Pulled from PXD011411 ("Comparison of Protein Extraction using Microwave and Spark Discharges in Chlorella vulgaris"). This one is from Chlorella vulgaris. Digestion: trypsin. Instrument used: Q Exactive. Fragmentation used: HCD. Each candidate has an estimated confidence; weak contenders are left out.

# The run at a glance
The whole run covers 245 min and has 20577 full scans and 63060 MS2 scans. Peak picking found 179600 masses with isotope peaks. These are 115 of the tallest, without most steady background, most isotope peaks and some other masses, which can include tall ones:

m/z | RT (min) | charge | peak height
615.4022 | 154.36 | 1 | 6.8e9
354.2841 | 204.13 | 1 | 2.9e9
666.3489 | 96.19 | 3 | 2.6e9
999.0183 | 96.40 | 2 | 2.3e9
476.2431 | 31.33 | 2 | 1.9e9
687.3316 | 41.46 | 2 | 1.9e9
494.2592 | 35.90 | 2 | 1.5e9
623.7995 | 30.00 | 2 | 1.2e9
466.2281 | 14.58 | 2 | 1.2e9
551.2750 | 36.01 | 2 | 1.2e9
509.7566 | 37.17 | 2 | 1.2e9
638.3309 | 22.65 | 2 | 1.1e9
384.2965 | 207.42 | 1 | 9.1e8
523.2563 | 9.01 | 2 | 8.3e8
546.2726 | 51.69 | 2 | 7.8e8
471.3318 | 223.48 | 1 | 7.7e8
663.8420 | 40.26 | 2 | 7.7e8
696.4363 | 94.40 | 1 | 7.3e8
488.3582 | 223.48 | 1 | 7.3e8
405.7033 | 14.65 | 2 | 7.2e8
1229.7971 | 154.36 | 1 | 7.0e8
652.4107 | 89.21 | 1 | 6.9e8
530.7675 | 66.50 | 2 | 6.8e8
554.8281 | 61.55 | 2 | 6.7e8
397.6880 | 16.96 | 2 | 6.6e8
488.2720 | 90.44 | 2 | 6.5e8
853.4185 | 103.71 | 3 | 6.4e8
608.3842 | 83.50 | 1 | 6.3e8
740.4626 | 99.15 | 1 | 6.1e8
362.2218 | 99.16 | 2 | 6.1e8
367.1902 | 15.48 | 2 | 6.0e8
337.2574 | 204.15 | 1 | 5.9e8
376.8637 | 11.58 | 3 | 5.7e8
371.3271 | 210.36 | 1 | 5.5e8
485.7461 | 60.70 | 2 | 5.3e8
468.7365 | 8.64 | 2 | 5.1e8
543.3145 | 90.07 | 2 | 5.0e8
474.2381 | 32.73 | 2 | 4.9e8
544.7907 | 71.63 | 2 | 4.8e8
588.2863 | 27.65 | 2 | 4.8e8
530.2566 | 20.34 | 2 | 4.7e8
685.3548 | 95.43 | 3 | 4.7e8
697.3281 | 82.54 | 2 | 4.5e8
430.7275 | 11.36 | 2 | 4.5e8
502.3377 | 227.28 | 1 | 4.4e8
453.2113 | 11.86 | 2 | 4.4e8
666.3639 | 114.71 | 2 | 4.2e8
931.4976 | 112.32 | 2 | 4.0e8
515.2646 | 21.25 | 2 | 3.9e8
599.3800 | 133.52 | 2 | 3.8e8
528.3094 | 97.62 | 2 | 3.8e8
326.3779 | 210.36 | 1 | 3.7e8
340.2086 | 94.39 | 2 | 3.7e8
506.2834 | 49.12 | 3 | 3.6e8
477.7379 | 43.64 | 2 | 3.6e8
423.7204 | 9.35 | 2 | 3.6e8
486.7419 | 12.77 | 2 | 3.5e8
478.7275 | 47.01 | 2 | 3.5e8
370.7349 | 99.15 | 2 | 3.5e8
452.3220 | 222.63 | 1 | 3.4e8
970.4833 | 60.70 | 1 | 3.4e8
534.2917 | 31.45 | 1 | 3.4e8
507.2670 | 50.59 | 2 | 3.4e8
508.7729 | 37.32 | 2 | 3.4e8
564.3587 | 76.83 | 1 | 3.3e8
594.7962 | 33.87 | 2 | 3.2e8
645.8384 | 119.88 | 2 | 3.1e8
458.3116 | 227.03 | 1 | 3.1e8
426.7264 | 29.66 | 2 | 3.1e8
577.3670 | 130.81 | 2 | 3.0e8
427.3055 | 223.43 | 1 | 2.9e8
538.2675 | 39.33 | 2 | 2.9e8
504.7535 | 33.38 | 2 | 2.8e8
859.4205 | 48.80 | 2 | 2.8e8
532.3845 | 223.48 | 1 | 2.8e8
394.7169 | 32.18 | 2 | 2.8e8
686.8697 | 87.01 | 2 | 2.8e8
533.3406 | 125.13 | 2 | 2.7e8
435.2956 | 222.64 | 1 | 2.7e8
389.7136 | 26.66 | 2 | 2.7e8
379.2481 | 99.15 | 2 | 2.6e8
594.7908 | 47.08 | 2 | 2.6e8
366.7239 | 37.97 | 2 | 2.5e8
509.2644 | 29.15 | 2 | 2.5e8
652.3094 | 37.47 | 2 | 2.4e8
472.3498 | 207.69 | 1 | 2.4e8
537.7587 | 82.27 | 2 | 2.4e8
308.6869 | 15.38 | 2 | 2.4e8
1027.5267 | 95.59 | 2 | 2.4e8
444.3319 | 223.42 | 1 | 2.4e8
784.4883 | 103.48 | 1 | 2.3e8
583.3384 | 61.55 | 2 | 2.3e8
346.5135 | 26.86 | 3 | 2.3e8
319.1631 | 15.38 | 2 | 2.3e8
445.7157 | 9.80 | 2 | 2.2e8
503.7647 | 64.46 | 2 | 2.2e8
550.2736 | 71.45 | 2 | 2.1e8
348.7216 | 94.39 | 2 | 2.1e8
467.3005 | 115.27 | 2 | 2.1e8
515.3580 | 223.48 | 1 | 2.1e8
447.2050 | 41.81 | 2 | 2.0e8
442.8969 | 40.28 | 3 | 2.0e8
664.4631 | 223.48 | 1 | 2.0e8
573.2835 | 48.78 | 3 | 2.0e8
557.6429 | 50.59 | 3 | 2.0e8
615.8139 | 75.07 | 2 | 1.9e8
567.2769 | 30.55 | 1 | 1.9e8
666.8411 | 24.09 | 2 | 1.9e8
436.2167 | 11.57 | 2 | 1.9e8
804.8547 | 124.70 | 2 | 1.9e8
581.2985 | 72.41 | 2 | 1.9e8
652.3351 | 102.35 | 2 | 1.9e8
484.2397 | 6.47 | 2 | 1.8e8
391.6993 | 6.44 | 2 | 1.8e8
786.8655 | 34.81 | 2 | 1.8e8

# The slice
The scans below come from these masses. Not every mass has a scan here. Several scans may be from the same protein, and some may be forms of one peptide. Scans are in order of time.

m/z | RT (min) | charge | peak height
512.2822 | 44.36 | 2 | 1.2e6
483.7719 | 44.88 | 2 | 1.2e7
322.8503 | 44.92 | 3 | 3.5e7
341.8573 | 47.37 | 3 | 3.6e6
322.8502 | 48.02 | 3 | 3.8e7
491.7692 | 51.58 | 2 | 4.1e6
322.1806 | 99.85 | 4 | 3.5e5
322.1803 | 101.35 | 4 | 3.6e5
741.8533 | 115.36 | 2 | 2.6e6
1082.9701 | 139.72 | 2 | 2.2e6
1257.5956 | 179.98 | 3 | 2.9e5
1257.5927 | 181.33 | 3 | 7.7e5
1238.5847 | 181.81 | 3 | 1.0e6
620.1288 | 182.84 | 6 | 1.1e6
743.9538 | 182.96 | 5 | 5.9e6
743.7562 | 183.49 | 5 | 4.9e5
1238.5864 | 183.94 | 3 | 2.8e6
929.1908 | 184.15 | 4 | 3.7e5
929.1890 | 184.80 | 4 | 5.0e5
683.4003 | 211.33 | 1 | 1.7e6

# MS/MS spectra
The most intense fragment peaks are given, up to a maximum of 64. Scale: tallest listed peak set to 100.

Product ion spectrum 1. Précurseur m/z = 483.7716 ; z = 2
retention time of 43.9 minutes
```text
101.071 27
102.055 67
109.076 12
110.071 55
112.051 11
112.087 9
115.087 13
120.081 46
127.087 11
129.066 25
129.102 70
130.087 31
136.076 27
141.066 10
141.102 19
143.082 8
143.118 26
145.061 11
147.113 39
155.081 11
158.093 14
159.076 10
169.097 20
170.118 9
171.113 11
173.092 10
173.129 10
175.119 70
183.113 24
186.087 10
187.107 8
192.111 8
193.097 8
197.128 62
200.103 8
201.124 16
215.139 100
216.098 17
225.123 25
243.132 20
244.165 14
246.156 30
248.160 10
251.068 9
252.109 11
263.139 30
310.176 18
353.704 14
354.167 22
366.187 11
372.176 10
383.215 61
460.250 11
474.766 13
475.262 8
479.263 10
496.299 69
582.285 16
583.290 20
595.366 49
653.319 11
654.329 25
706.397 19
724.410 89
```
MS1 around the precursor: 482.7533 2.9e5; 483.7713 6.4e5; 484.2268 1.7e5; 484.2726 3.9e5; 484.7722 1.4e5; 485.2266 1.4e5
Annotated peaks: y1 +R (175.119) | y2 +A (246.156) | y3 +H (383.215) | y4 +I (496.299) | y5 +V (595.366) | y6 +E (724.410) | b2 +EI (243.132) | b3 +E (372.176) | y1-NH3 (158.093) | y3-NH3 (366.187) | y6-H2O (706.397) | y6-H2O²⁺ (353.704) | b2-H2O (225.123) | b3-H2O (354.167) | a1 (102.055) | a2 (215.139) | prec-H2O²⁺ (474.766) | prec-NH3²⁺ (475.262) | int EVIH (479.263) | imm H (110.071) | imm R-NH3 (112.087)
Proposed peptides:
* EIEVIHAR - 50%
* ELEVIHAR - 50%
Protein: Chlorophyll a-b binding protein, chloroplastic (D9Q98_002614, A0A9D4YZI8)

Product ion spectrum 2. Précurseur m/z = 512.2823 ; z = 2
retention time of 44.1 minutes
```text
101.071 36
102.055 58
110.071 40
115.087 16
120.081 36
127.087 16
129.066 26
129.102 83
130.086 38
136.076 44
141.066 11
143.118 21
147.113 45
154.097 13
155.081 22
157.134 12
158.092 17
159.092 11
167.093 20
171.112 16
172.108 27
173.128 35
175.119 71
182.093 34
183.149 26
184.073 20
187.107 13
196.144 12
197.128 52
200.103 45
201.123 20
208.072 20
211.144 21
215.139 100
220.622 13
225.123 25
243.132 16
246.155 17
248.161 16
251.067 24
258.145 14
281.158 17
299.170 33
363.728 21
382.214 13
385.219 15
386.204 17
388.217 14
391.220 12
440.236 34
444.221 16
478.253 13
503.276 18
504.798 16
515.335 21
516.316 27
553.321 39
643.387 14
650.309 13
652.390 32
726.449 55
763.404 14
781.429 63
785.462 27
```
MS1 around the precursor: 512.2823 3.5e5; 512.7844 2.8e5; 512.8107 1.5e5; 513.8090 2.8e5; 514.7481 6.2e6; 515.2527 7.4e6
Annotated peaks: y1 +R (175.119) | y2 +A (246.155) | y3 +H[+57.0215] (440.236) | y4 +I (553.321) | y5 +V (652.390) | y6 +E (781.429) | y6²⁺ (391.220) | b2 +EI (243.132) | y1-NH3 (158.092) | y6-H2O²⁺ (382.214) | b2-H2O (225.123) | a1 (102.055) | a2 (215.139) | prec-H2O²⁺ (503.276) | imm H (110.071)
Proposed peptides:
* EIEVIH[+57.0215]AR - 45%
* ELEVIH[+57.0215]AR - 45%
Protein: Chlorophyll a-b binding protein, chloroplastic (D9Q98_002614, A0A9D4YZI8)

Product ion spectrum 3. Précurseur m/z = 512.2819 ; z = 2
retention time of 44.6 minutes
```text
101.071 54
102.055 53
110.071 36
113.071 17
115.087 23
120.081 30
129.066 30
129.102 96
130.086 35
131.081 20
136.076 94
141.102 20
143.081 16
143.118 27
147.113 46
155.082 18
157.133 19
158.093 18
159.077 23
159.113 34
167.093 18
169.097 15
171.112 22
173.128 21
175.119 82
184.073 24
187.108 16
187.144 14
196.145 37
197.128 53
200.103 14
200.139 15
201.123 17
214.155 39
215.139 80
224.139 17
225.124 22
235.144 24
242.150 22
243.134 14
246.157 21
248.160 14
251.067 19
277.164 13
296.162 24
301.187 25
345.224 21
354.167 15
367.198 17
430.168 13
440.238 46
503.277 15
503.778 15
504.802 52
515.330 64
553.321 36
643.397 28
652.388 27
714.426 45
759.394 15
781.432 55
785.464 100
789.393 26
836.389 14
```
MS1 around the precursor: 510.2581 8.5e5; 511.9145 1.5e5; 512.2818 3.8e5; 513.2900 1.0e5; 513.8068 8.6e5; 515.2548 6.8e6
Annotated peaks: y1 +R (175.119) | y2 +A (246.157) | y3 +H[+57.0215] (440.238) | y4 +I (553.321) | y4²⁺ (277.164) | y5 +V (652.388) | y6 +E (781.432) | b2 +EI (243.134) | y1-NH3 (158.093) | b2-H2O (225.124) | b3-H2O (354.167) | a1 (102.055) | a2 (215.139) | prec-H2O²⁺ (503.277) | imm H (110.071) | prec-H2O²⁺ 13C (503.778)
Proposed peptides:
* EIEVIH[+57.0215]AR - 45%
* ELEVIH[+57.0215]AR - 45%
Protein: Chlorophyll a-b binding protein, chloroplastic (D9Q98_002614, A0A9D4YZI8)

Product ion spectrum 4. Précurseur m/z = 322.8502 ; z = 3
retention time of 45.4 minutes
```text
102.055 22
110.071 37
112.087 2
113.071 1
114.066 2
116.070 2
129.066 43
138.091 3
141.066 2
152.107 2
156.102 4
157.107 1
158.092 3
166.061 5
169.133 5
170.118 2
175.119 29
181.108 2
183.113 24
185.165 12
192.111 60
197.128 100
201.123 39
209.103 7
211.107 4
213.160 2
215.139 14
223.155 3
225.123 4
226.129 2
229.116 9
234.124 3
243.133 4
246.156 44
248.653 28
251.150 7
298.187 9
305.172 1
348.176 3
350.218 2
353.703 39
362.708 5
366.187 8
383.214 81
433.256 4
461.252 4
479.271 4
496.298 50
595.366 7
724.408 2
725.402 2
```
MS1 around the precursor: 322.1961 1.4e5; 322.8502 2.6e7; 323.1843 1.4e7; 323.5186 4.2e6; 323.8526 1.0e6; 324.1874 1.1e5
Annotated peaks: y1 +R (175.119) | y2 +A (246.156) | y3 +H (383.214) | y3²⁺ (192.111) | y4 +I (496.298) | y4²⁺ (248.653) | y5 +V (595.366) | y5²⁺ (298.187) | y6 +E (724.408) | y6²⁺ (362.708) | b2 +EI (243.133) | y1-H2O (157.107) | y1-NH3 (158.092) | y3-NH3 (366.187) | y4-NH3 (479.271) | y6-H2O²⁺ (353.703) | b2-H2O (225.123) | a1 (102.055) | a2 (215.139) | int HA-CO (181.108) | int VI-CO (185.165) | int EV-CO (201.123) | int HA (209.103) | int EV-H2O (211.107) | int VI (213.160) | int IH-CO (223.155) | int EV (229.116) | int IH (251.150) | int VIH (350.218) | imm H (110.071) | imm R-NH3 (112.087)
Proposed peptides:
* EIEVIHAR - 50%
* ELEVIHAR - 50%
Protein: Chlorophyll a-b binding protein, chloroplastic (D9Q98_002614, A0A9D4YZI8)

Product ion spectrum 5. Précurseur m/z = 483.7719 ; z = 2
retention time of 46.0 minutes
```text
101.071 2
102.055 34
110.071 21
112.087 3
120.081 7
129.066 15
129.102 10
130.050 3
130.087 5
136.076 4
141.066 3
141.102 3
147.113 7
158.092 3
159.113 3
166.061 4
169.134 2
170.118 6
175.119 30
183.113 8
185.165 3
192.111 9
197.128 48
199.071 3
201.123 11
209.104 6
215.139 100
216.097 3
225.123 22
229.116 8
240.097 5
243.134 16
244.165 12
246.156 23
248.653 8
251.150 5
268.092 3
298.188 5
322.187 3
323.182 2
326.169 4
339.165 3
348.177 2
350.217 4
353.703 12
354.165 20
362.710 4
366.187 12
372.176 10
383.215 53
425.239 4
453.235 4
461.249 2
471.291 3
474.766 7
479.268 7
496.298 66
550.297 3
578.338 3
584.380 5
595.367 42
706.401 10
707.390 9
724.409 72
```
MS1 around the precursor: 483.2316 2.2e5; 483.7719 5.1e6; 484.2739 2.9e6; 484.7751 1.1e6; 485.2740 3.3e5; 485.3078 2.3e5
Annotated peaks: y1 +R (175.119) | y2 +A (246.156) | y3 +H (383.215) | y4 +I (496.298) | y4²⁺ (248.653) | y5 +V (595.367) | y5²⁺ (298.188) | y6 +E (724.409) | y6²⁺ (362.710) | b2 +EI (243.134) | b3 +E (372.176) | y1-NH3 (158.092) | y3-NH3 (366.187) | y4-NH3 (479.268) | y5-NH3 (578.338) | y6-H2O (706.401) | y6-NH3 (707.390) | y6-H2O²⁺ (353.703) | b2-H2O (225.123) | b3-H2O (354.165) | b4-H2O (453.235) | a1 (102.055) | a2 (215.139) | prec-H2O²⁺ (474.766) | int EV-CO (201.123) | int HA (209.104) | int EV (229.116) | int IH (251.150) | int IHA (322.187) | int VIH (350.217) | imm H (110.071) | imm R-NH3 (112.087)
Proposed peptides:
* EIEVIHAR - 50%
* ELEVIHAR - 50%
Protein: Chlorophyll a-b binding protein, chloroplastic (D9Q98_002614, A0A9D4YZI8)

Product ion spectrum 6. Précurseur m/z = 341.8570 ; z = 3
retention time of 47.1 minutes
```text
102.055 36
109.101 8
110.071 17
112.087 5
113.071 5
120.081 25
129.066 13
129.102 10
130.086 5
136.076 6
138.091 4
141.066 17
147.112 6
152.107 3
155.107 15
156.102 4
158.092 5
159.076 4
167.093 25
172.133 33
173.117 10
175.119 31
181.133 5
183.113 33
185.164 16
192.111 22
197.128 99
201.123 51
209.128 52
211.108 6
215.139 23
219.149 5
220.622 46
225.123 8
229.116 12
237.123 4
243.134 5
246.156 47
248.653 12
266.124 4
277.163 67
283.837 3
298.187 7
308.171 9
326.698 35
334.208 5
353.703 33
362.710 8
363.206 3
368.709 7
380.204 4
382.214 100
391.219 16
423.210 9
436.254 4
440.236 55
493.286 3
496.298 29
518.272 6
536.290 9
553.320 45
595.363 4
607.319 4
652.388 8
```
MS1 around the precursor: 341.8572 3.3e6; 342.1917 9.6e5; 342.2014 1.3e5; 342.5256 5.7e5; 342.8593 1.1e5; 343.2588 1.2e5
Annotated peaks: y1 +R (175.119) | y2 +A (246.156) | y3 +H[+57.0215] (440.236) | y3²⁺ (220.622) | y4 +I (553.320) | y4²⁺ (277.163) | y5 +V (652.388) | y5²⁺ (326.698) | y6²⁺ +E (391.219) | b2 +EI (243.134) | y1-NH3 (158.092) | y3-NH3 (423.210) | y4-NH3 (536.290) | y6-H2O²⁺ (382.214) | b2-H2O (225.123) | a1 (102.055) | a2 (215.139) | int EV-CO (201.123) | int EV-H2O (211.108) | int EV (229.116) | int H[+57.0215]A (266.124) | int IH[+57.0215] (308.171) | imm H (110.071) | imm R-NH3 (112.087)
Proposed peptides:
* EIEVIH[+57.0215]AR - 45%
* ELEVIH[+57.0215]AR - 45%
Protein: Chlorophyll a-b binding protein, chloroplastic (D9Q98_002614, A0A9D4YZI8)

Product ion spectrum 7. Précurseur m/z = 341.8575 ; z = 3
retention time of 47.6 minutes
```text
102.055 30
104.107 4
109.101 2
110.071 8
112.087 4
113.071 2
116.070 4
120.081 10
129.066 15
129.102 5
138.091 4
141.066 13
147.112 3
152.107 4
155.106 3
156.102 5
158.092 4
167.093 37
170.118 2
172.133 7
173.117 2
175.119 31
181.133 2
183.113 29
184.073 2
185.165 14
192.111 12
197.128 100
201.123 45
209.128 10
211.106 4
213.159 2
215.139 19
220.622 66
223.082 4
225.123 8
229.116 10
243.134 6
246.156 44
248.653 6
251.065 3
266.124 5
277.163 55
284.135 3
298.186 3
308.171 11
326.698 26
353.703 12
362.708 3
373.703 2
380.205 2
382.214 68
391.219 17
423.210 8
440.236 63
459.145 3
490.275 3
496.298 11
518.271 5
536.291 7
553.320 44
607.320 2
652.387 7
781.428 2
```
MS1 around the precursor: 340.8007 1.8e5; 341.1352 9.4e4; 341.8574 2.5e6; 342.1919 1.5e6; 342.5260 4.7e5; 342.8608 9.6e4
Annotated peaks: y1 +R (175.119) | y2 +A (246.156) | y3 +H[+57.0215] (440.236) | y3²⁺ (220.622) | y4 +I (553.320) | y4²⁺ (277.163) | y5 +V (652.387) | y5²⁺ (326.698) | y6 +E (781.428) | y6²⁺ (391.219) | b2 +EI (243.134) | y1-NH3 (158.092) | y3-NH3 (423.210) | y4-NH3 (536.291) | y6-H2O²⁺ (382.214) | b2-H2O (225.123) | a1 (102.055) | a2 (215.139) | int VI-CO (185.165) | int EV-CO (201.123) | int EV-H2O (211.106) | int VI (213.159) | int EV (229.116) | int H[+57.0215]A (266.124) | int IH[+57.0215] (308.171) | imm H (110.071) | imm R-NH3 (112.087)
Proposed peptides:
* EIEVIH[+57.0215]AR - 45%
* ELEVIH[+57.0215]AR - 45%
Protein: Chlorophyll a-b binding protein, chloroplastic (D9Q98_002614, A0A9D4YZI8)

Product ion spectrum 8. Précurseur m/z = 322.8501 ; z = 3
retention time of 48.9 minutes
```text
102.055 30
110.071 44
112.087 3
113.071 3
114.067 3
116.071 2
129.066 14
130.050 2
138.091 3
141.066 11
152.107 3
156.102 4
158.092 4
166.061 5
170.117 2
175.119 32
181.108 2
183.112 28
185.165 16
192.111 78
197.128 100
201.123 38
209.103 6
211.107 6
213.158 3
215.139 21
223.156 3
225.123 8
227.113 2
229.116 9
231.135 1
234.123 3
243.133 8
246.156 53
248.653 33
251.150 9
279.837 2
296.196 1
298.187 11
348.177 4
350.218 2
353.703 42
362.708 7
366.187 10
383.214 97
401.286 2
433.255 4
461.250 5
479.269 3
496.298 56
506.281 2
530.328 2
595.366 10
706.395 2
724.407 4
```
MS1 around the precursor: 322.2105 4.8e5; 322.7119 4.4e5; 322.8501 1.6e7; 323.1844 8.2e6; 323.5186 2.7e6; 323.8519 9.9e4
Annotated peaks: y1 +R (175.119) | y2 +A (246.156) | y3 +H (383.214) | y3²⁺ (192.111) | y4 +I (496.298) | y4²⁺ (248.653) | y5 +V (595.366) | y5²⁺ (298.187) | y6 +E (724.407) | y6²⁺ (362.708) | y7³⁺ +I (279.837) | b2 +EI (243.133) | y1-NH3 (158.092) | y3-NH3 (366.187) | y4-NH3 (479.269) | y6-H2O (706.395) | y6-H2O²⁺ (353.703) | b2-H2O (225.123) | a1 (102.055) | a2 (215.139) | int HA-CO (181.108) | int VI-CO (185.165) | int EV-CO (201.123) | int HA (209.103) | int EV-H2O (211.107) | int VI (213.158) | int IH-CO (223.156) | int EV (229.116) | int IH (251.150) | int VIH (350.218) | imm H (110.071) | imm R-NH3 (112.087)
Proposed peptides:
* EIEVIHAR - 50%
* ELEVIHAR - 50%
Protein: Chlorophyll a-b binding protein, chloroplastic (D9Q98_002614, A0A9D4YZI8)

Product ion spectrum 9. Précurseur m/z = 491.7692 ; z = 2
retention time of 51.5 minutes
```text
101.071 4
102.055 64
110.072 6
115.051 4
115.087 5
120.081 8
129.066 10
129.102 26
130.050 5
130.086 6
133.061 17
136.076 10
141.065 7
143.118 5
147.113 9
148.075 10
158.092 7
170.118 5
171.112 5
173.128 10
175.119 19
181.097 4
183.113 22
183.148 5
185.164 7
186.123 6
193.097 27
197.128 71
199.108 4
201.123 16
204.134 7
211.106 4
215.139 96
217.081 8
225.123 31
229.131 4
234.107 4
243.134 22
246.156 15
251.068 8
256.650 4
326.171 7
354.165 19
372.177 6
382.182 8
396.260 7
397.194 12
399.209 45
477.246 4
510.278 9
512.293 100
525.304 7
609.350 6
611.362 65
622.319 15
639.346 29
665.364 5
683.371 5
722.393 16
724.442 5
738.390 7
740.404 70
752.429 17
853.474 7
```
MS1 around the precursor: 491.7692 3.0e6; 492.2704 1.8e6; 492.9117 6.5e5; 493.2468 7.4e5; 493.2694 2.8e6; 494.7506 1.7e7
Annotated peaks: y1 +R (175.119) | y2 +A (246.156) | y3 +H[+15.9949] (399.209) | y4 +I (512.293) | y4²⁺ (256.650) | y5 +V (611.362) | y6 +E (740.404) | b2 +EI (243.134) | b3 +E (372.177) | y1-NH3 (158.092) | y2-NH3 (229.131) | y3-NH3 (382.182) | y6-H2O (722.393) | b2-H2O (225.123) | b3-H2O (354.165) | a1 (102.055) | a2 (215.139) | imm H (110.072)
Proposed peptides:
* EIEVIH[+15.9949]AR - 45%
* ELEVIH[+15.9949]AR - 45%
Protein: Chlorophyll a-b binding protein, chloroplastic (D9Q98_002614, A0A9D4YZI8)

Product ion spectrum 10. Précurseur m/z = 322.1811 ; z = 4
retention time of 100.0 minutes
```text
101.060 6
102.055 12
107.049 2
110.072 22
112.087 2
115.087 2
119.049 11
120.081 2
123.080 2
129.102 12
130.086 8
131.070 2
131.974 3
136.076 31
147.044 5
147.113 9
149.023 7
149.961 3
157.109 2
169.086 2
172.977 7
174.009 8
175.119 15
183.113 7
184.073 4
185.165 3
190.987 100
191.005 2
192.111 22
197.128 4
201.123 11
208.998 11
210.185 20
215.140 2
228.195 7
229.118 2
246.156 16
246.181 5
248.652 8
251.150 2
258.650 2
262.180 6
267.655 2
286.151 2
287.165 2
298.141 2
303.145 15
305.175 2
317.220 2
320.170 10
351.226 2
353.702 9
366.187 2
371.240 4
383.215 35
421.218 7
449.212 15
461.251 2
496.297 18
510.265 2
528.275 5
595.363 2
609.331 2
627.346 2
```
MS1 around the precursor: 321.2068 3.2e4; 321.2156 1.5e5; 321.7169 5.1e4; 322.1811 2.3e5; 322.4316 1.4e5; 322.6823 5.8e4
Annotated peaks: y1 +R (175.119) | y2 +A (246.156) | y3 +H (383.215) | y3²⁺ (192.111) | y4 +I (496.297) | y4²⁺ (248.652) | y5 +V (595.363) | b2 +YR (320.170) | b3 +E (449.212) | y1-H2O (157.109) | y3-NH3 (366.187) | y6-H2O²⁺ (353.702) | b2-NH3 (303.145) | a3 (421.218) | int EV-CO (201.123) | int EV (229.118) | int IH (251.150) | int RE (286.151) | int REIE (528.275) | imm E (102.055) | imm H (110.072) | imm R-NH3 (112.087) | imm Y (136.076)
Proposed peptides:
* YREIEVIHAR - 50%
* YRELEVIHAR - 50%
Protein: Chlorophyll a-b binding protein, chloroplastic (D9Q98_002614, A0A9D4YZI8)

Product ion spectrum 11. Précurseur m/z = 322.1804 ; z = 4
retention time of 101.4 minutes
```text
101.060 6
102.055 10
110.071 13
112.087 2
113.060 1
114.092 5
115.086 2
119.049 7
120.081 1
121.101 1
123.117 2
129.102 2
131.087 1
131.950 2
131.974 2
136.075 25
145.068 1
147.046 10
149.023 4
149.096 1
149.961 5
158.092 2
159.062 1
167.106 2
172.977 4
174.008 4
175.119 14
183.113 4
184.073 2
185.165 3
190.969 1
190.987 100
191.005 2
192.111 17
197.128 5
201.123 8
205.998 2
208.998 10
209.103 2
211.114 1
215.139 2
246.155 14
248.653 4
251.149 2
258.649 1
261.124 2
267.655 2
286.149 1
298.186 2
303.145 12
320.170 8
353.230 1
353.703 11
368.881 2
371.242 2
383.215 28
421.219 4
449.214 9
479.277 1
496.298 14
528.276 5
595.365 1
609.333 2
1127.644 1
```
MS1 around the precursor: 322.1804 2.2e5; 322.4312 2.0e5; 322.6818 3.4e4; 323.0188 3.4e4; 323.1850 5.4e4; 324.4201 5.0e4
Annotated peaks: y1 +R (175.119) | y2 +A (246.155) | y3 +H (383.215) | y3²⁺ (192.111) | y4 +I (496.298) | y4²⁺ (248.653) | y5 +V (595.365) | y5²⁺ (298.186) | b2 +YR (320.170) | b3 +E (449.214) | y1-NH3 (158.092) | y4-NH3 (479.277) | y6-H2O²⁺ (353.703) | b2-NH3 (303.145) | a3 (421.219) | int HA (209.103) | int IH (251.149) | int RE (286.149) | int REIE (528.276) | imm E (102.055) | imm H (110.071) | imm R-NH3 (112.087) | imm Y (136.075)
Proposed peptides:
* YREIEVIHAR - 50%
* YRELEVIHAR - 50%
Protein: Chlorophyll a-b binding protein, chloroplastic (D9Q98_002614, A0A9D4YZI8)

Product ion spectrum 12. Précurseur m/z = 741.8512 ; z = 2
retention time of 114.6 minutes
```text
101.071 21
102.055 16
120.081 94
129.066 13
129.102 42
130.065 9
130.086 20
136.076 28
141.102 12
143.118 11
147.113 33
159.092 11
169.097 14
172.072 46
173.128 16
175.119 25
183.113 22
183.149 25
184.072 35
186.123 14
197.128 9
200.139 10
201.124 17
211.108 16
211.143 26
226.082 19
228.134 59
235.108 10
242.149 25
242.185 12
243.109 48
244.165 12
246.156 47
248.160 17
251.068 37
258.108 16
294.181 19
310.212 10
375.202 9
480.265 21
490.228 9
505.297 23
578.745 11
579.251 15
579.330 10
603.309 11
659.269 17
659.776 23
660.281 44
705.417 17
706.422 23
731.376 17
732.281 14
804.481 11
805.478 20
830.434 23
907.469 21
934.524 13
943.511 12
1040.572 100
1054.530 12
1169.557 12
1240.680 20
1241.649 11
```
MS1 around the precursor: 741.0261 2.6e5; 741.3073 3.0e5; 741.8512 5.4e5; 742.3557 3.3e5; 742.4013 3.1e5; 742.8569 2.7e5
Annotated peaks: y1 +K (147.113) | y2 +F (294.181) | y3 +W (480.265) | y4 +V (579.330) | y8 (907.469) | y9 +F (1054.530) | y10 +D (1169.557) | b2 +NG (172.072) | b3 +A (243.109) | y1-H2O (129.102) | y1-NH3 (130.086) | b3-NH3 (226.082) | int AAV (242.149) | int AAD (258.108) | imm E (102.055) | imm F (120.081) | imm W (159.092)
Proposed peptides:
* NGAADFGEAAVWFK - 99%
Protein: Chlorophyll a-b binding protein, chloroplastic (D9Q98_002614, A0A9D4YZI8)

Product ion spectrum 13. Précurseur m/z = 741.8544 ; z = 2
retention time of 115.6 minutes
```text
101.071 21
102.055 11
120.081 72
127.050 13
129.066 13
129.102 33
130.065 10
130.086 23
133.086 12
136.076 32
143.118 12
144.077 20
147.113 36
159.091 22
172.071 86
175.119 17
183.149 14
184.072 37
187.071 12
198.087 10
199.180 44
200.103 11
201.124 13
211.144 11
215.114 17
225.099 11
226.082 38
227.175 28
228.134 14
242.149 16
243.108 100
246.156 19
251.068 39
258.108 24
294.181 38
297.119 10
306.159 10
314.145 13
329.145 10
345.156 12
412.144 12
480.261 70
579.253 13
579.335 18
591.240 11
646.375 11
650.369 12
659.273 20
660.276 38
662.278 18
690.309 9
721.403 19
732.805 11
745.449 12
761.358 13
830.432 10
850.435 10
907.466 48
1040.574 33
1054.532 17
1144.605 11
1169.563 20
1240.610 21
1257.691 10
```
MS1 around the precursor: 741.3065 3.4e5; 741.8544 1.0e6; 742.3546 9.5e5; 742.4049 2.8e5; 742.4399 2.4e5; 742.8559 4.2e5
The same precursor as scan 12. The peaks in common include scan 12's b2, b3, y1, y2, y3, y8, y9 and y10.
Annotated peaks: y1 +K (147.113) | y2 +F (294.181) | y3 +W (480.261) | y5 +AV (650.369) | y6 +A (721.403) | y8 +GE (907.466) | y9 +F (1054.532) | y10 +D (1169.563) | y11 +A (1240.610) | b2 +NG (172.071) | b3 +A (243.108) | b4 +A (314.145) | y1-H2O (129.102) | y1-NH3 (130.086) | b3-H2O (225.099) | b3-NH3 (226.082) | b4-NH3 (297.119) | b5-NH3 (412.144) | a2 (144.077) | a3 (215.114) | int GA-CO (101.071) | int GA (129.066) | int AD (187.071) | int GAA (200.103) | int AAV (242.149) | int AAD (258.108) | int GEAA (329.145) | imm E (102.055) | imm F (120.081) | imm W (159.091)
Proposed peptides:
* NGAADFGEAAVWFK - 99%
Protein: Chlorophyll a-b binding protein, chloroplastic (D9Q98_002614, A0A9D4YZI8)

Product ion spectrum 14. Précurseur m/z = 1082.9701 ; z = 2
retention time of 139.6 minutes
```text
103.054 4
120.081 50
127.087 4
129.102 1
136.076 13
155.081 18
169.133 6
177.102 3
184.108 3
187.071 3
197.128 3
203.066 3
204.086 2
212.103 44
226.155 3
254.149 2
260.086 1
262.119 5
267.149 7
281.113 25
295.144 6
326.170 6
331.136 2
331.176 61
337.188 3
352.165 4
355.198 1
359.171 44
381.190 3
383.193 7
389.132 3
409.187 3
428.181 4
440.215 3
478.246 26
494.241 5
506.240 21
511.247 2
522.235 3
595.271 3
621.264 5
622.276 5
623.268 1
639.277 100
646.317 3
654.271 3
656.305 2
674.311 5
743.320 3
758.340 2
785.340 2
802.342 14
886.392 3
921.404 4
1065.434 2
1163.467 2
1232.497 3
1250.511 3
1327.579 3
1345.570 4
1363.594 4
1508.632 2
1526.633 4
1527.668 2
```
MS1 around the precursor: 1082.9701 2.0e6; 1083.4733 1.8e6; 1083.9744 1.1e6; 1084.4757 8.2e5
Annotated peaks: y2 +FD (281.113) | y3 +F (428.181) | y6 +PGG (639.277) | y7 +Y (802.342) | b7 (674.311) | b12 (1163.467) | b13 +S (1250.511) | b14 +L (1363.594) | y6-H2O (621.264) | b7-H2O (656.305) | b8-H2O (785.340) | b9-H2O (886.392) | b13-H2O (1232.497) | b14-H2O (1345.570) | b15-H2O (1508.632) | a7 (646.317) | int GP-CO (127.087) | int GP (155.081) | int PV-CO (169.133) | int GE (187.071) | int PV (197.128) | int DS (203.066) | int PGG (212.103) | int GPV (254.149) | int SGD (260.086) | int GGF (262.119) | int FF-CO (267.149) | int FF (295.144) | int PVE (326.170) | int GFF (352.165) | int PGGF (359.171) | int EGPV (383.193) | int GGFF (409.187) | int PGGFF (506.240) | imm F (120.081) | imm Y (136.076)
Proposed peptides:
* YAGEGPVETSGDSLYPGGFFD - 90%
Protein: Chlorophyll a-b binding protein, chloroplastic (D9Q98_002614, A0A9D4YZI8)

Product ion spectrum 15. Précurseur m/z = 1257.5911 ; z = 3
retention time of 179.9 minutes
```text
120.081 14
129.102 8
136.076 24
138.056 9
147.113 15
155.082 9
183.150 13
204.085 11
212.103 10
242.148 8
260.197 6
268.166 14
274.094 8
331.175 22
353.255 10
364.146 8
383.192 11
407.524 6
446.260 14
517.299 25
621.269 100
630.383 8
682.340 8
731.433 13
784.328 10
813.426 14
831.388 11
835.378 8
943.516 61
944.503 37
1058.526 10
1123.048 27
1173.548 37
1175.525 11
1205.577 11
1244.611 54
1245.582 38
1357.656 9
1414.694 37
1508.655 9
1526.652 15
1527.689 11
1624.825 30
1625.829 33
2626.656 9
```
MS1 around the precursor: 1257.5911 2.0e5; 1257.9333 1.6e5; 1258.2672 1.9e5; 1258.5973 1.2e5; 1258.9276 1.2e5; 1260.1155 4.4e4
Annotated peaks: y1 +K (147.113) | y2 +L (260.197) | y3 +E[+57.0215] (446.260) | y4 +A (517.299) | y5 +L (630.383) | y6 +T (731.433) | y8 +PD (943.516) | y9 +D (1058.526) | y10 +D (1173.548) | y11 +A (1244.611) | y13 +GL (1414.694) | y15 +PL (1624.825) | y21²⁺ (1123.048) | b15 (1526.652) | y1-H2O (129.102) | b15-H2O (1508.655) | int GP (155.082) | int PGG (212.103) | int GLA (242.148) | int PLG (268.166) | int EGPV (383.192) | int PGGFFD (621.269) | imm F (120.081) | imm Y (136.076) | y15 13C (1625.829)
Proposed peptides:
* YAGEGPVETSGDSLYPGGFFDPLGLADDPDTLAE[+57.0215]LK - 40%
Protein: Chlorophyll a-b binding protein, chloroplastic (D9Q98_002614, A0A9D4YZI8), if the peptide is right

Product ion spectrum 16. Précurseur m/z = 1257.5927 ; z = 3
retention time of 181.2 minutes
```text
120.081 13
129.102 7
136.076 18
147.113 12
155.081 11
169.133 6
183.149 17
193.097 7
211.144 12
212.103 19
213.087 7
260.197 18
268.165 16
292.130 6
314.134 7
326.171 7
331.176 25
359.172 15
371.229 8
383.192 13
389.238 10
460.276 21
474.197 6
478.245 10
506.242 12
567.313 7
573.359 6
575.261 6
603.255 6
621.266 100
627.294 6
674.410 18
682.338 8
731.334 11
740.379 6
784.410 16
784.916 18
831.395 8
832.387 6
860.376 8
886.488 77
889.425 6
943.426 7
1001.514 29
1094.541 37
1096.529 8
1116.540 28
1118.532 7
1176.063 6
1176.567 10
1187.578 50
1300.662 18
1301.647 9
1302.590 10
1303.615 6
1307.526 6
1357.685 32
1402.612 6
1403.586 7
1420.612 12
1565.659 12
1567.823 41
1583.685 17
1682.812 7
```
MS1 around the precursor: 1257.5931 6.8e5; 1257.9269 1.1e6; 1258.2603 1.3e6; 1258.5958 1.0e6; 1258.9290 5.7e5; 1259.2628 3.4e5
Annotated peaks: y1 +K (147.113) | y2 +L (260.197) | y3 +E (389.238) | y4 +A (460.276) | y5 +L (573.359) | y6 +T (674.410) | y8 +PD (886.488) | y9 +D (1001.514) | y10 +D (1116.540) | y11 +A (1187.578) | y12 +L (1300.662) | y13 +G (1357.685) | y15 +PL (1567.823) | y15²⁺ (784.410) | y21²⁺ (1094.541) | y22²⁺ +Y (1176.063) | b3 +YAG (292.130) | b7 (731.334) | b8 +E (860.376) | b13 (1307.526) | b14 +L (1420.612) | b15 +Y (1583.685) | y1-H2O (129.102) | y3-H2O (371.229) | b14-H2O (1402.612) | b15-H2O (1565.659) | a8 (832.387) | int GP (155.081) | int PL-CO (183.149) | int PL (211.144) | int PGG (212.103) | int DP (213.087) | int PLG (268.165) | int PDT (314.134) | int PVE (326.171) | int PGGF (359.172) | int GPVE (383.192) | int PGGFF (506.242) | int PLGLAD (567.313) | int PGGFFD (621.266) | int PDTLAE (627.294) | imm F (120.081) | imm Y (136.076) | y15²⁺ 13C (784.916) | y22²⁺ 13C (1176.567)
Proposed peptides:
* YAGE[+57.0215]GPVETSGDSLYPGGFFDPLGLADDPDTLAELK - 20%
* [+57.0215]-YAGEGPVETSGDSLYPGGFFDPLGLADDPDTLAELK - 20%
Protein: Chlorophyll a-b binding protein, chloroplastic (D9Q98_002614, A0A9D4YZI8), if the peptide is right

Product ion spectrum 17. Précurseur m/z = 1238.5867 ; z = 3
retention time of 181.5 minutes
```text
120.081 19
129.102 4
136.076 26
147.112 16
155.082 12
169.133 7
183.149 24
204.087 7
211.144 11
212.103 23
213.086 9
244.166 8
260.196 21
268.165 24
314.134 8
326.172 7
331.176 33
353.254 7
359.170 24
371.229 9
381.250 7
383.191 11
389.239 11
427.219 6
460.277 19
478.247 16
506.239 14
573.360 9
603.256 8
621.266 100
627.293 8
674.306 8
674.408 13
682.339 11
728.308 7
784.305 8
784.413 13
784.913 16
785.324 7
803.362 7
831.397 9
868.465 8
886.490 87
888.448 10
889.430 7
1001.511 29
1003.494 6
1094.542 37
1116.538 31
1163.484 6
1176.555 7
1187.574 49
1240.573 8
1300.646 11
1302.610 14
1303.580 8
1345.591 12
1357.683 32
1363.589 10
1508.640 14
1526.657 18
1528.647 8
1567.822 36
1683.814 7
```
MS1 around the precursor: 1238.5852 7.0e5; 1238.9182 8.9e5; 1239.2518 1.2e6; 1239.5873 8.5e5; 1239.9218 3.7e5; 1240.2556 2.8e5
Relative to scan 14, this peptide measures about 1548.81 Da heavier. Shared peaks include that scan's b7, b12 and b14.
Annotated peaks: y1 +K (147.112) | y2 +L (260.196) | y3 +E (389.239) | y4 +A (460.277) | y5 +L (573.360) | y6 +T (674.408) | y8 +PD (886.490) | y9 +D (1001.511) | y10 +D (1116.538) | y11 +A (1187.574) | y12 +L (1300.646) | y13 +G (1357.683) | y15 +PL (1567.822) | y15²⁺ (784.413) | y21²⁺ (1094.542) | b7 (674.306) | b8 +E (803.362) | b12 (1163.484) | b14 +SL (1363.589) | b15 +Y (1526.657) | y1-H2O (129.102) | y3-H2O (371.229) | y8-H2O (868.465) | b14-H2O (1345.591) | b15-H2O (1508.640) | int GP (155.082) | int PL-CO (183.149) | int PL (211.144) | int PGG (212.103) | int DP (213.086) | int PLG (268.165) | int PDT (314.134) | int PVE (326.172) | int PGGF (359.170) | int PLGL (381.250) | int EGPV (383.191) | int PVET (427.219) | int PGGFF (506.239) | int PGGFFD (621.266) | int PDTLAE (627.293) | imm F (120.081) | imm Y (136.076) | y15²⁺ 13C (784.913)
Proposed peptides:
* YAGEGPVETSGDSLYPGGFFDPLGLADDPDTLAELK - 99%
Protein: Chlorophyll a-b binding protein, chloroplastic (D9Q98_002614, A0A9D4YZI8)

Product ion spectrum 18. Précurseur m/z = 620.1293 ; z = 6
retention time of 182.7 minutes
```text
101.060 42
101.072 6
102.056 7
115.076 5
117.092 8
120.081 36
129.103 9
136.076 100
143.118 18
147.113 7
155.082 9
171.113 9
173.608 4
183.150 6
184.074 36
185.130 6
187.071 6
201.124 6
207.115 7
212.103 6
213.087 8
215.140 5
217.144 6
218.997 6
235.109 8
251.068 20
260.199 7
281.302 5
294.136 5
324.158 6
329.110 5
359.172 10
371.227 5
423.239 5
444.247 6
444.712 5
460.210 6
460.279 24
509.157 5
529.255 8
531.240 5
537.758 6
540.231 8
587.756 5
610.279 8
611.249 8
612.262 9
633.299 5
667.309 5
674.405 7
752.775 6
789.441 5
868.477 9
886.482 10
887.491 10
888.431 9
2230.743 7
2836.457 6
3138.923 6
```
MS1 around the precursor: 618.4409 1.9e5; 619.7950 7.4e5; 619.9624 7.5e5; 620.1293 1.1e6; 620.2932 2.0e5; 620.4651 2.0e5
Annotated peaks: y1 +K (147.113) | y2 +L (260.199) | y4 +AE (460.279) | y6 +TL (674.405) | y7 +D (789.441) | y8 +P (886.482) | b2 +YA (235.109) | y1-H2O (129.103) | y3-H2O (371.227) | y8-H2O (868.477) | a2 (207.115) | int PGG (212.103) | int PGGF (359.172) | imm E (102.056) | imm F (120.081) | imm Y (136.076) | y8 13C (887.491)
Proposed peptides:
* YAGEGPVETSGDSLYPGGFFDPLGLADDPDTLAELK with an M+2 precursor - 60%
Protein: Chlorophyll a-b binding protein, chloroplastic (D9Q98_002614, A0A9D4YZI8), if the peptide is right

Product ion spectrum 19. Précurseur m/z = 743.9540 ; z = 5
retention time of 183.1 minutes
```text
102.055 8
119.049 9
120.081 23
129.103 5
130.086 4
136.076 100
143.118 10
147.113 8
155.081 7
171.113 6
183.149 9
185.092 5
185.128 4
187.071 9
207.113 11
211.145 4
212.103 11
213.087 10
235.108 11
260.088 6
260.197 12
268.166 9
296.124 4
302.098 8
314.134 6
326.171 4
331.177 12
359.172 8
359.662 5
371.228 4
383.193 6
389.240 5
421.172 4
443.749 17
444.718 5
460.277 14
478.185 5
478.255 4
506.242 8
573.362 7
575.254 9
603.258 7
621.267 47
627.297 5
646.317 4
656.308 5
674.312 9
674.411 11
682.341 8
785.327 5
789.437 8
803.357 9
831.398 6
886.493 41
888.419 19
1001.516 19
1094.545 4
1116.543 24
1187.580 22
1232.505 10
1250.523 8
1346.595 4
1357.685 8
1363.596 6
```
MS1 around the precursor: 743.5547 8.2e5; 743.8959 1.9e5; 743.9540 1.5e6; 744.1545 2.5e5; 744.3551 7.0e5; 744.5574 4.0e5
Annotated peaks: y1 +K (147.113) | y2 +L (260.197) | y3 +E (389.240) | y4 +A (460.277) | y5 +L (573.362) | y6 +T (674.411) | y7 +D (789.437) | y8 +P (886.493) | y8²⁺ (443.749) | y9 +D (1001.516) | y10 +D (1116.543) | y11 +A (1187.580) | y13 +GL (1357.685) | y21²⁺ (1094.545) | b2 +YA (235.108) | b4 +GE (421.172) | b7 +GPV (674.312) | b8 +E (803.357) | b13 (1250.523) | b14 +L (1363.596) | y1-H2O (129.103) | y1-NH3 (130.086) | y3-H2O (371.228) | b7-H2O (656.308) | b13-H2O (1232.505) | a2 (207.113) | a7 (646.317) | int LG-CO (143.118) | int GP (155.081) | int LG (171.113) | int PL-CO (183.149) | int DP-CO (185.092) | int LA (185.128) | int GE (187.071) | int PL (211.145) | int PGG (212.103) | int DP (213.087) | int SGD (260.088) | int PLG (268.166) | int PDT-H2O (296.124) | int ADD (302.098) | int PDT (314.134) | int PVE (326.171) | int PGGF (359.172) | int EGPV (383.193) | int PGGFF (506.242) | int PGGFFD (621.267) | int PDTLAE (627.297) | imm E (102.055) | imm F (120.081) | imm Y (136.076)
Proposed peptides:
* YAGEGPVETSGDSLYPGGFFDPLGLADDPDTLAELK with an M+2 precursor - 99%
Protein: Chlorophyll a-b binding protein, chloroplastic (D9Q98_002614, A0A9D4YZI8)

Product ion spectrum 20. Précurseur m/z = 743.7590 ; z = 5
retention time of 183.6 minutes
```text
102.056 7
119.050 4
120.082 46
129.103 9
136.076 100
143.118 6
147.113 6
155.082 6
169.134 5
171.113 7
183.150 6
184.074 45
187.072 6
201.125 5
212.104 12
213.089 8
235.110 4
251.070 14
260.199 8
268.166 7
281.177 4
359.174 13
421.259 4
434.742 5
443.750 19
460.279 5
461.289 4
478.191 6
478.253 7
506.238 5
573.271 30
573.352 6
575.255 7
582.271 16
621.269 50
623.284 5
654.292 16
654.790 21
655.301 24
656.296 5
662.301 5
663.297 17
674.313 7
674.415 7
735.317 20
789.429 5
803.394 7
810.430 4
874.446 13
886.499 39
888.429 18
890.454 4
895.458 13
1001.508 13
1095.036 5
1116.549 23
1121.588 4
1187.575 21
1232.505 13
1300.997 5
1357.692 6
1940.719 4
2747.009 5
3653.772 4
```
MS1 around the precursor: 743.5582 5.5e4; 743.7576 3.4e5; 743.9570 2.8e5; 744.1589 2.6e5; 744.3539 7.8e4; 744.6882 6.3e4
Annotated peaks: y1 +K (147.113) | y2 +L (260.199) | y4 +AE (460.279) | y5 +L (573.352) | y6 +T (674.415) | y7 +D (789.429) | y8 +P (886.499) | y8²⁺ (443.750) | y9 +D (1001.508) | y10 +D (1116.549) | y11 +A (1187.575) | y13 +GL (1357.692) | b2 +YA (235.110) | b5 +GEG (478.191) | b6 +P (575.255) | b7 +V (674.313) | y1-H2O (129.103) | y8-H2O²⁺ (434.742) | b7-H2O (656.296) | b13-H2O (1232.505) | int LG-CO (143.118) | int GP (155.082) | int LG (171.113) | int GE (187.072) | int SL (201.125) | int PGG (212.104) | int DP (213.089) | int PLG (268.166) | int PGGF (359.174) | int PGGFF (506.238) | int PGGFFD (621.269) | imm E (102.056) | imm F (120.082) | imm Y (136.076)
Proposed peptides:
* YAGEGPVETSGDSLYPGGFFDPLGLADDPDTLAELK with an M+1 precursor - 90%
Protein: Chlorophyll a-b binding protein, chloroplastic (D9Q98_002614, A0A9D4YZI8)

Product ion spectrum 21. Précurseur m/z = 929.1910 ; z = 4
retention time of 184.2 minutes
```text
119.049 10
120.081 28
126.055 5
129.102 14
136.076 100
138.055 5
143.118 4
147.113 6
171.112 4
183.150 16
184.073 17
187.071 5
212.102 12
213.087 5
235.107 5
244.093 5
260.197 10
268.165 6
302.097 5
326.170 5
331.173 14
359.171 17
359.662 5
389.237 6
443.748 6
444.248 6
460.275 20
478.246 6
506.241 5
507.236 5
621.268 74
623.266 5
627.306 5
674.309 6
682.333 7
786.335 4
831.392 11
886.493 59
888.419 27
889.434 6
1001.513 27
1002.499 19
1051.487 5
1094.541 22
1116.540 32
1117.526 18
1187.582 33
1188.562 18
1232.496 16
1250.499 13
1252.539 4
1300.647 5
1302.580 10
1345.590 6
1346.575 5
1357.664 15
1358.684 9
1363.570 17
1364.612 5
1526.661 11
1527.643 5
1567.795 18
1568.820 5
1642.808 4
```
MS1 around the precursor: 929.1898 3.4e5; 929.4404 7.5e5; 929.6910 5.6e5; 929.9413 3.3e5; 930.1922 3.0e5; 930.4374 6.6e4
The same neutral mass as scan 17, in a different charge state, but 3 min later. Recurring here: that scan's y8, y9, y10, y11, y12, y13, y15 and y21²⁺.
Annotated peaks: y1 +K (147.113) | y2 +L (260.197) | y3 +E (389.237) | y4 +A (460.275) | y8 (886.493) | y8²⁺ (443.748) | y9 +D (1001.513) | y10 +D (1116.540) | y11 +A (1187.582) | y12 +L (1300.647) | y13 +G (1357.664) | y15 +PL (1567.795) | y21²⁺ (1094.541) | y35⁴⁺ (888.419) | b2 +YA (235.107) | b7 (674.309) | b13 (1250.499) | b15 +LY (1526.661) | y1-H2O (129.102) | b13-H2O (1232.496) | b14-H2O (1345.590) | int LG-CO (143.118) | int LG (171.112) | int GE (187.071) | int PGG (212.102) | int DP (213.087) | int GEG (244.093) | int PLG (268.165) | int ADD (302.097) | int PVE (326.170) | int PGGF (359.171) | int PGGFF (506.241) | int PGGFFD (621.268) | imm F (120.081) | imm Y (136.076) | y8²⁺ 13C (444.248)
Proposed peptides:
* YAGEGPVETSGDSLYPGGFFDPLGLADDPDTLAELK - 90%
Protein: Chlorophyll a-b binding protein, chloroplastic (D9Q98_002614, A0A9D4YZI8)

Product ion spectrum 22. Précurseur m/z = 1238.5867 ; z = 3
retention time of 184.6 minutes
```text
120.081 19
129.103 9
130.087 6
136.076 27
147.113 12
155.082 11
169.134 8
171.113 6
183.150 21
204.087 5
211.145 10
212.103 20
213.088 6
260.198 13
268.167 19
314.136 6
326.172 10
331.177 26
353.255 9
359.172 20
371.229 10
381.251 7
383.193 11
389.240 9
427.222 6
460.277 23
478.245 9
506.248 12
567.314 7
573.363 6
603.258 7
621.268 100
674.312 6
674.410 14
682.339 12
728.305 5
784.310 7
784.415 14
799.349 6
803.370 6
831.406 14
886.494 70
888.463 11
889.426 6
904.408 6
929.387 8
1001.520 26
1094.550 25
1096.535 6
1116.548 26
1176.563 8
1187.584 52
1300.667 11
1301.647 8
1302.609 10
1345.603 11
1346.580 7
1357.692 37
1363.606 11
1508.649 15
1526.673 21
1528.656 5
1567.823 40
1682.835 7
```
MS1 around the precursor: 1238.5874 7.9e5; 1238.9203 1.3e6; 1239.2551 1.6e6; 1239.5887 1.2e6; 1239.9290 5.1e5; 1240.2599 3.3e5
Same precursor as scan 17, but 3 min later. Recurring here: that scan's y9, y10, y11, y12, y13, y15, y15²⁺ and y21²⁺.
Annotated peaks: y1 +K (147.113) | y2 +L (260.198) | y3 +E (389.240) | y4 +A (460.277) | y5 +L (573.363) | y6 +T (674.410) | y8 +PD (886.494) | y9 +D (1001.520) | y10 +D (1116.548) | y11 +A (1187.584) | y12 +L (1300.667) | y13 +G (1357.692) | y15 +PL (1567.823) | y15²⁺ (784.415) | y16 +D (1682.835) | y21²⁺ (1094.550) | b7 (674.312) | b8 +E (803.370) | b9 +T (904.408) | b14 (1363.606) | b15 +Y (1526.673) | y1-H2O (129.103) | y1-NH3 (130.087) | y3-H2O (371.229) | b14-H2O (1345.603) | b15-H2O (1508.649) | int GP (155.082) | int LG (171.113) | int PL-CO (183.150) | int PL (211.145) | int PGG (212.103) | int DP (213.088) | int PLG (268.167) | int PDT (314.136) | int PVE (326.172) | int PGGF (359.172) | int PLGL (381.251) | int EGPV (383.193) | int PVET (427.222) | int PLGLAD (567.314) | int PGGFFD (621.268) | imm F (120.081) | imm Y (136.076)
Proposed peptides:
* YAGEGPVETSGDSLYPGGFFDPLGLADDPDTLAELK - 99%
Protein: Chlorophyll a-b binding protein, chloroplastic (D9Q98_002614, A0A9D4YZI8)

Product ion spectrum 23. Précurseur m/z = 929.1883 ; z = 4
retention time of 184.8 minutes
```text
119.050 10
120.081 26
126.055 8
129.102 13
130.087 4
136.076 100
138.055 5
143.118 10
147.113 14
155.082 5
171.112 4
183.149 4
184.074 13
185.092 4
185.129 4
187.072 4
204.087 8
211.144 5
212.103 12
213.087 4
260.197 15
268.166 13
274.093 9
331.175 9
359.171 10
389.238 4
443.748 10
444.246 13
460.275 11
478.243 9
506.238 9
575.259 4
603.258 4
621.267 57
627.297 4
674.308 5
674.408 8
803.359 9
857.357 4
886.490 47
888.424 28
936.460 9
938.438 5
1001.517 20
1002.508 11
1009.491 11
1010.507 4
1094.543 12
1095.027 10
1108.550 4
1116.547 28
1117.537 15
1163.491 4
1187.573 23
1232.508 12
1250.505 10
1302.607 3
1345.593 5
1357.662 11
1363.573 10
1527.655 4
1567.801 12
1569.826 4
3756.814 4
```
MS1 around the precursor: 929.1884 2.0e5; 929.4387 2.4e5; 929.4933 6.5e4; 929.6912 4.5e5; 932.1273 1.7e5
The same precursor as scan 21. Recurring here: scan 21's y8²⁺, y9, y10, y11, y13, y15, y21²⁺ and y35⁴⁺.
Annotated peaks: y1 +K (147.113) | y2 +L (260.197) | y3 +E (389.238) | y4 +A (460.275) | y6 +TL (674.408) | y8 +PD (886.490) | y8²⁺ (443.748) | y9 +D (1001.517) | y10 +D (1116.547) | y11 +A (1187.573) | y13 +GL (1357.662) | y15 +PL (1567.801) | y21²⁺ (1094.543) | y35⁴⁺ (888.424) | b7 (674.308) | b8 +E (803.359) | b12 (1163.491) | b13 +S (1250.505) | y1-H2O (129.102) | y1-NH3 (130.087) | b13-H2O (1232.508) | b14-H2O (1345.593) | int LG-CO (143.118) | int GP (155.082) | int LG (171.112) | int PL-CO (183.149) | int DP-CO (185.092) | int LA (185.129) | int GE (187.072) | int PL (211.144) | int PGG (212.103) | int DP (213.087) | int PLG (268.166) | int PGGF (359.171) | int PGGFF (506.238) | int PGGFFD (621.267) | int PDTLAE (627.297) | imm F (120.081) | imm Y (136.076)
Proposed peptides:
* YAGEGPVETSGDSLYPGGFFDPLGLADDPDTLAELK - 90%
Protein: Chlorophyll a-b binding protein, chloroplastic (D9Q98_002614, A0A9D4YZI8)

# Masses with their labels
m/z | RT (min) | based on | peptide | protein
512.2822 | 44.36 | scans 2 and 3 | EIEVIH[+57.0215]AR (I or L uncertain) | Chlorophyll a-b binding protein, chloroplastic (A0A9D4YZI8)
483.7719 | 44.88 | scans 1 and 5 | EIEVIHAR (I or L uncertain) | Chlorophyll a-b binding protein, chloroplastic (A0A9D4YZI8)
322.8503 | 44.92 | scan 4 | EIEVIHAR (I or L uncertain) | Chlorophyll a-b binding protein, chloroplastic (A0A9D4YZI8)
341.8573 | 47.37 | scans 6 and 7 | EIEVIH[+57.0215]AR (I or L uncertain) | Chlorophyll a-b binding protein, chloroplastic (A0A9D4YZI8)
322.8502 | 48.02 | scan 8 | EIEVIHAR (I or L uncertain) | Chlorophyll a-b binding protein, chloroplastic (A0A9D4YZI8)
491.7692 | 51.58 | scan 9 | EIEVIH[+15.9949]AR (I or L uncertain) | Chlorophyll a-b binding protein, chloroplastic (A0A9D4YZI8)
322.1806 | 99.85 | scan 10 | YREIEVIHAR (I or L uncertain) | Chlorophyll a-b binding protein, chloroplastic (A0A9D4YZI8)
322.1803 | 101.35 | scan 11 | YREIEVIHAR (I or L uncertain) | Chlorophyll a-b binding protein, chloroplastic (A0A9D4YZI8)
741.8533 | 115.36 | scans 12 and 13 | NGAADFGEAAVWFK | Chlorophyll a-b binding protein, chloroplastic (A0A9D4YZI8)
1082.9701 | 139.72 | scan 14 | YAGEGPVETSGDSLYPGGFFD | Chlorophyll a-b binding protein, chloroplastic (A0A9D4YZI8)
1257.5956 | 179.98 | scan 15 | YAGEGPVETSGDSLYPGGFFDPLGLADDPDTLAE[+57.0215]LK (only a guess) | Chlorophyll a-b binding protein, chloroplastic (A0A9D4YZI8), if the peptide is right
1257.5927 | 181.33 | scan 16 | YAGE[+57.0215]GPVETSGDSLYPGGFFDPLGLADDPDTLAELK (only a guess) | Chlorophyll a-b binding protein, chloroplastic (A0A9D4YZI8), if the peptide is right
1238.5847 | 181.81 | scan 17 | YAGEGPVETSGDSLYPGGFFDPLGLADDPDTLAELK | Chlorophyll a-b binding protein, chloroplastic (A0A9D4YZI8)
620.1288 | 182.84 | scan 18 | YAGEGPVETSGDSLYPGGFFDPLGLADDPDTLAELK with an M+2 precursor (uncertain) | Chlorophyll a-b binding protein, chloroplastic (A0A9D4YZI8), if the peptide is right
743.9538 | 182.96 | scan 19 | YAGEGPVETSGDSLYPGGFFDPLGLADDPDTLAELK with an M+2 precursor | Chlorophyll a-b binding protein, chloroplastic (A0A9D4YZI8)
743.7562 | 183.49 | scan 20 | YAGEGPVETSGDSLYPGGFFDPLGLADDPDTLAELK with an M+1 precursor | Chlorophyll a-b binding protein, chloroplastic (A0A9D4YZI8)
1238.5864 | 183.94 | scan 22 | YAGEGPVETSGDSLYPGGFFDPLGLADDPDTLAELK | Chlorophyll a-b binding protein, chloroplastic (A0A9D4YZI8)
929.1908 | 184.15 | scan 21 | YAGEGPVETSGDSLYPGGFFDPLGLADDPDTLAELK | Chlorophyll a-b binding protein, chloroplastic (A0A9D4YZI8)
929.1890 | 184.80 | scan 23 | YAGEGPVETSGDSLYPGGFFDPLGLADDPDTLAELK | Chlorophyll a-b binding protein, chloroplastic (A0A9D4YZI8)
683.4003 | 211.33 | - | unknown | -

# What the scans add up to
- Scans 1, 2, 3, 4, 5, 6, 7, 8, 9, 10, 11, 12, 13, 14, 17, 19, 20, 21, 22 and 23: 5 peptides of Chlorophyll a-b binding protein, chloroplastic (D9Q98_002614, A0A9D4YZI8). These scans cover residues 78-87, 105-118 and 162-197 of its 252 residues. Scans 15, 16 and 18 may belong here too.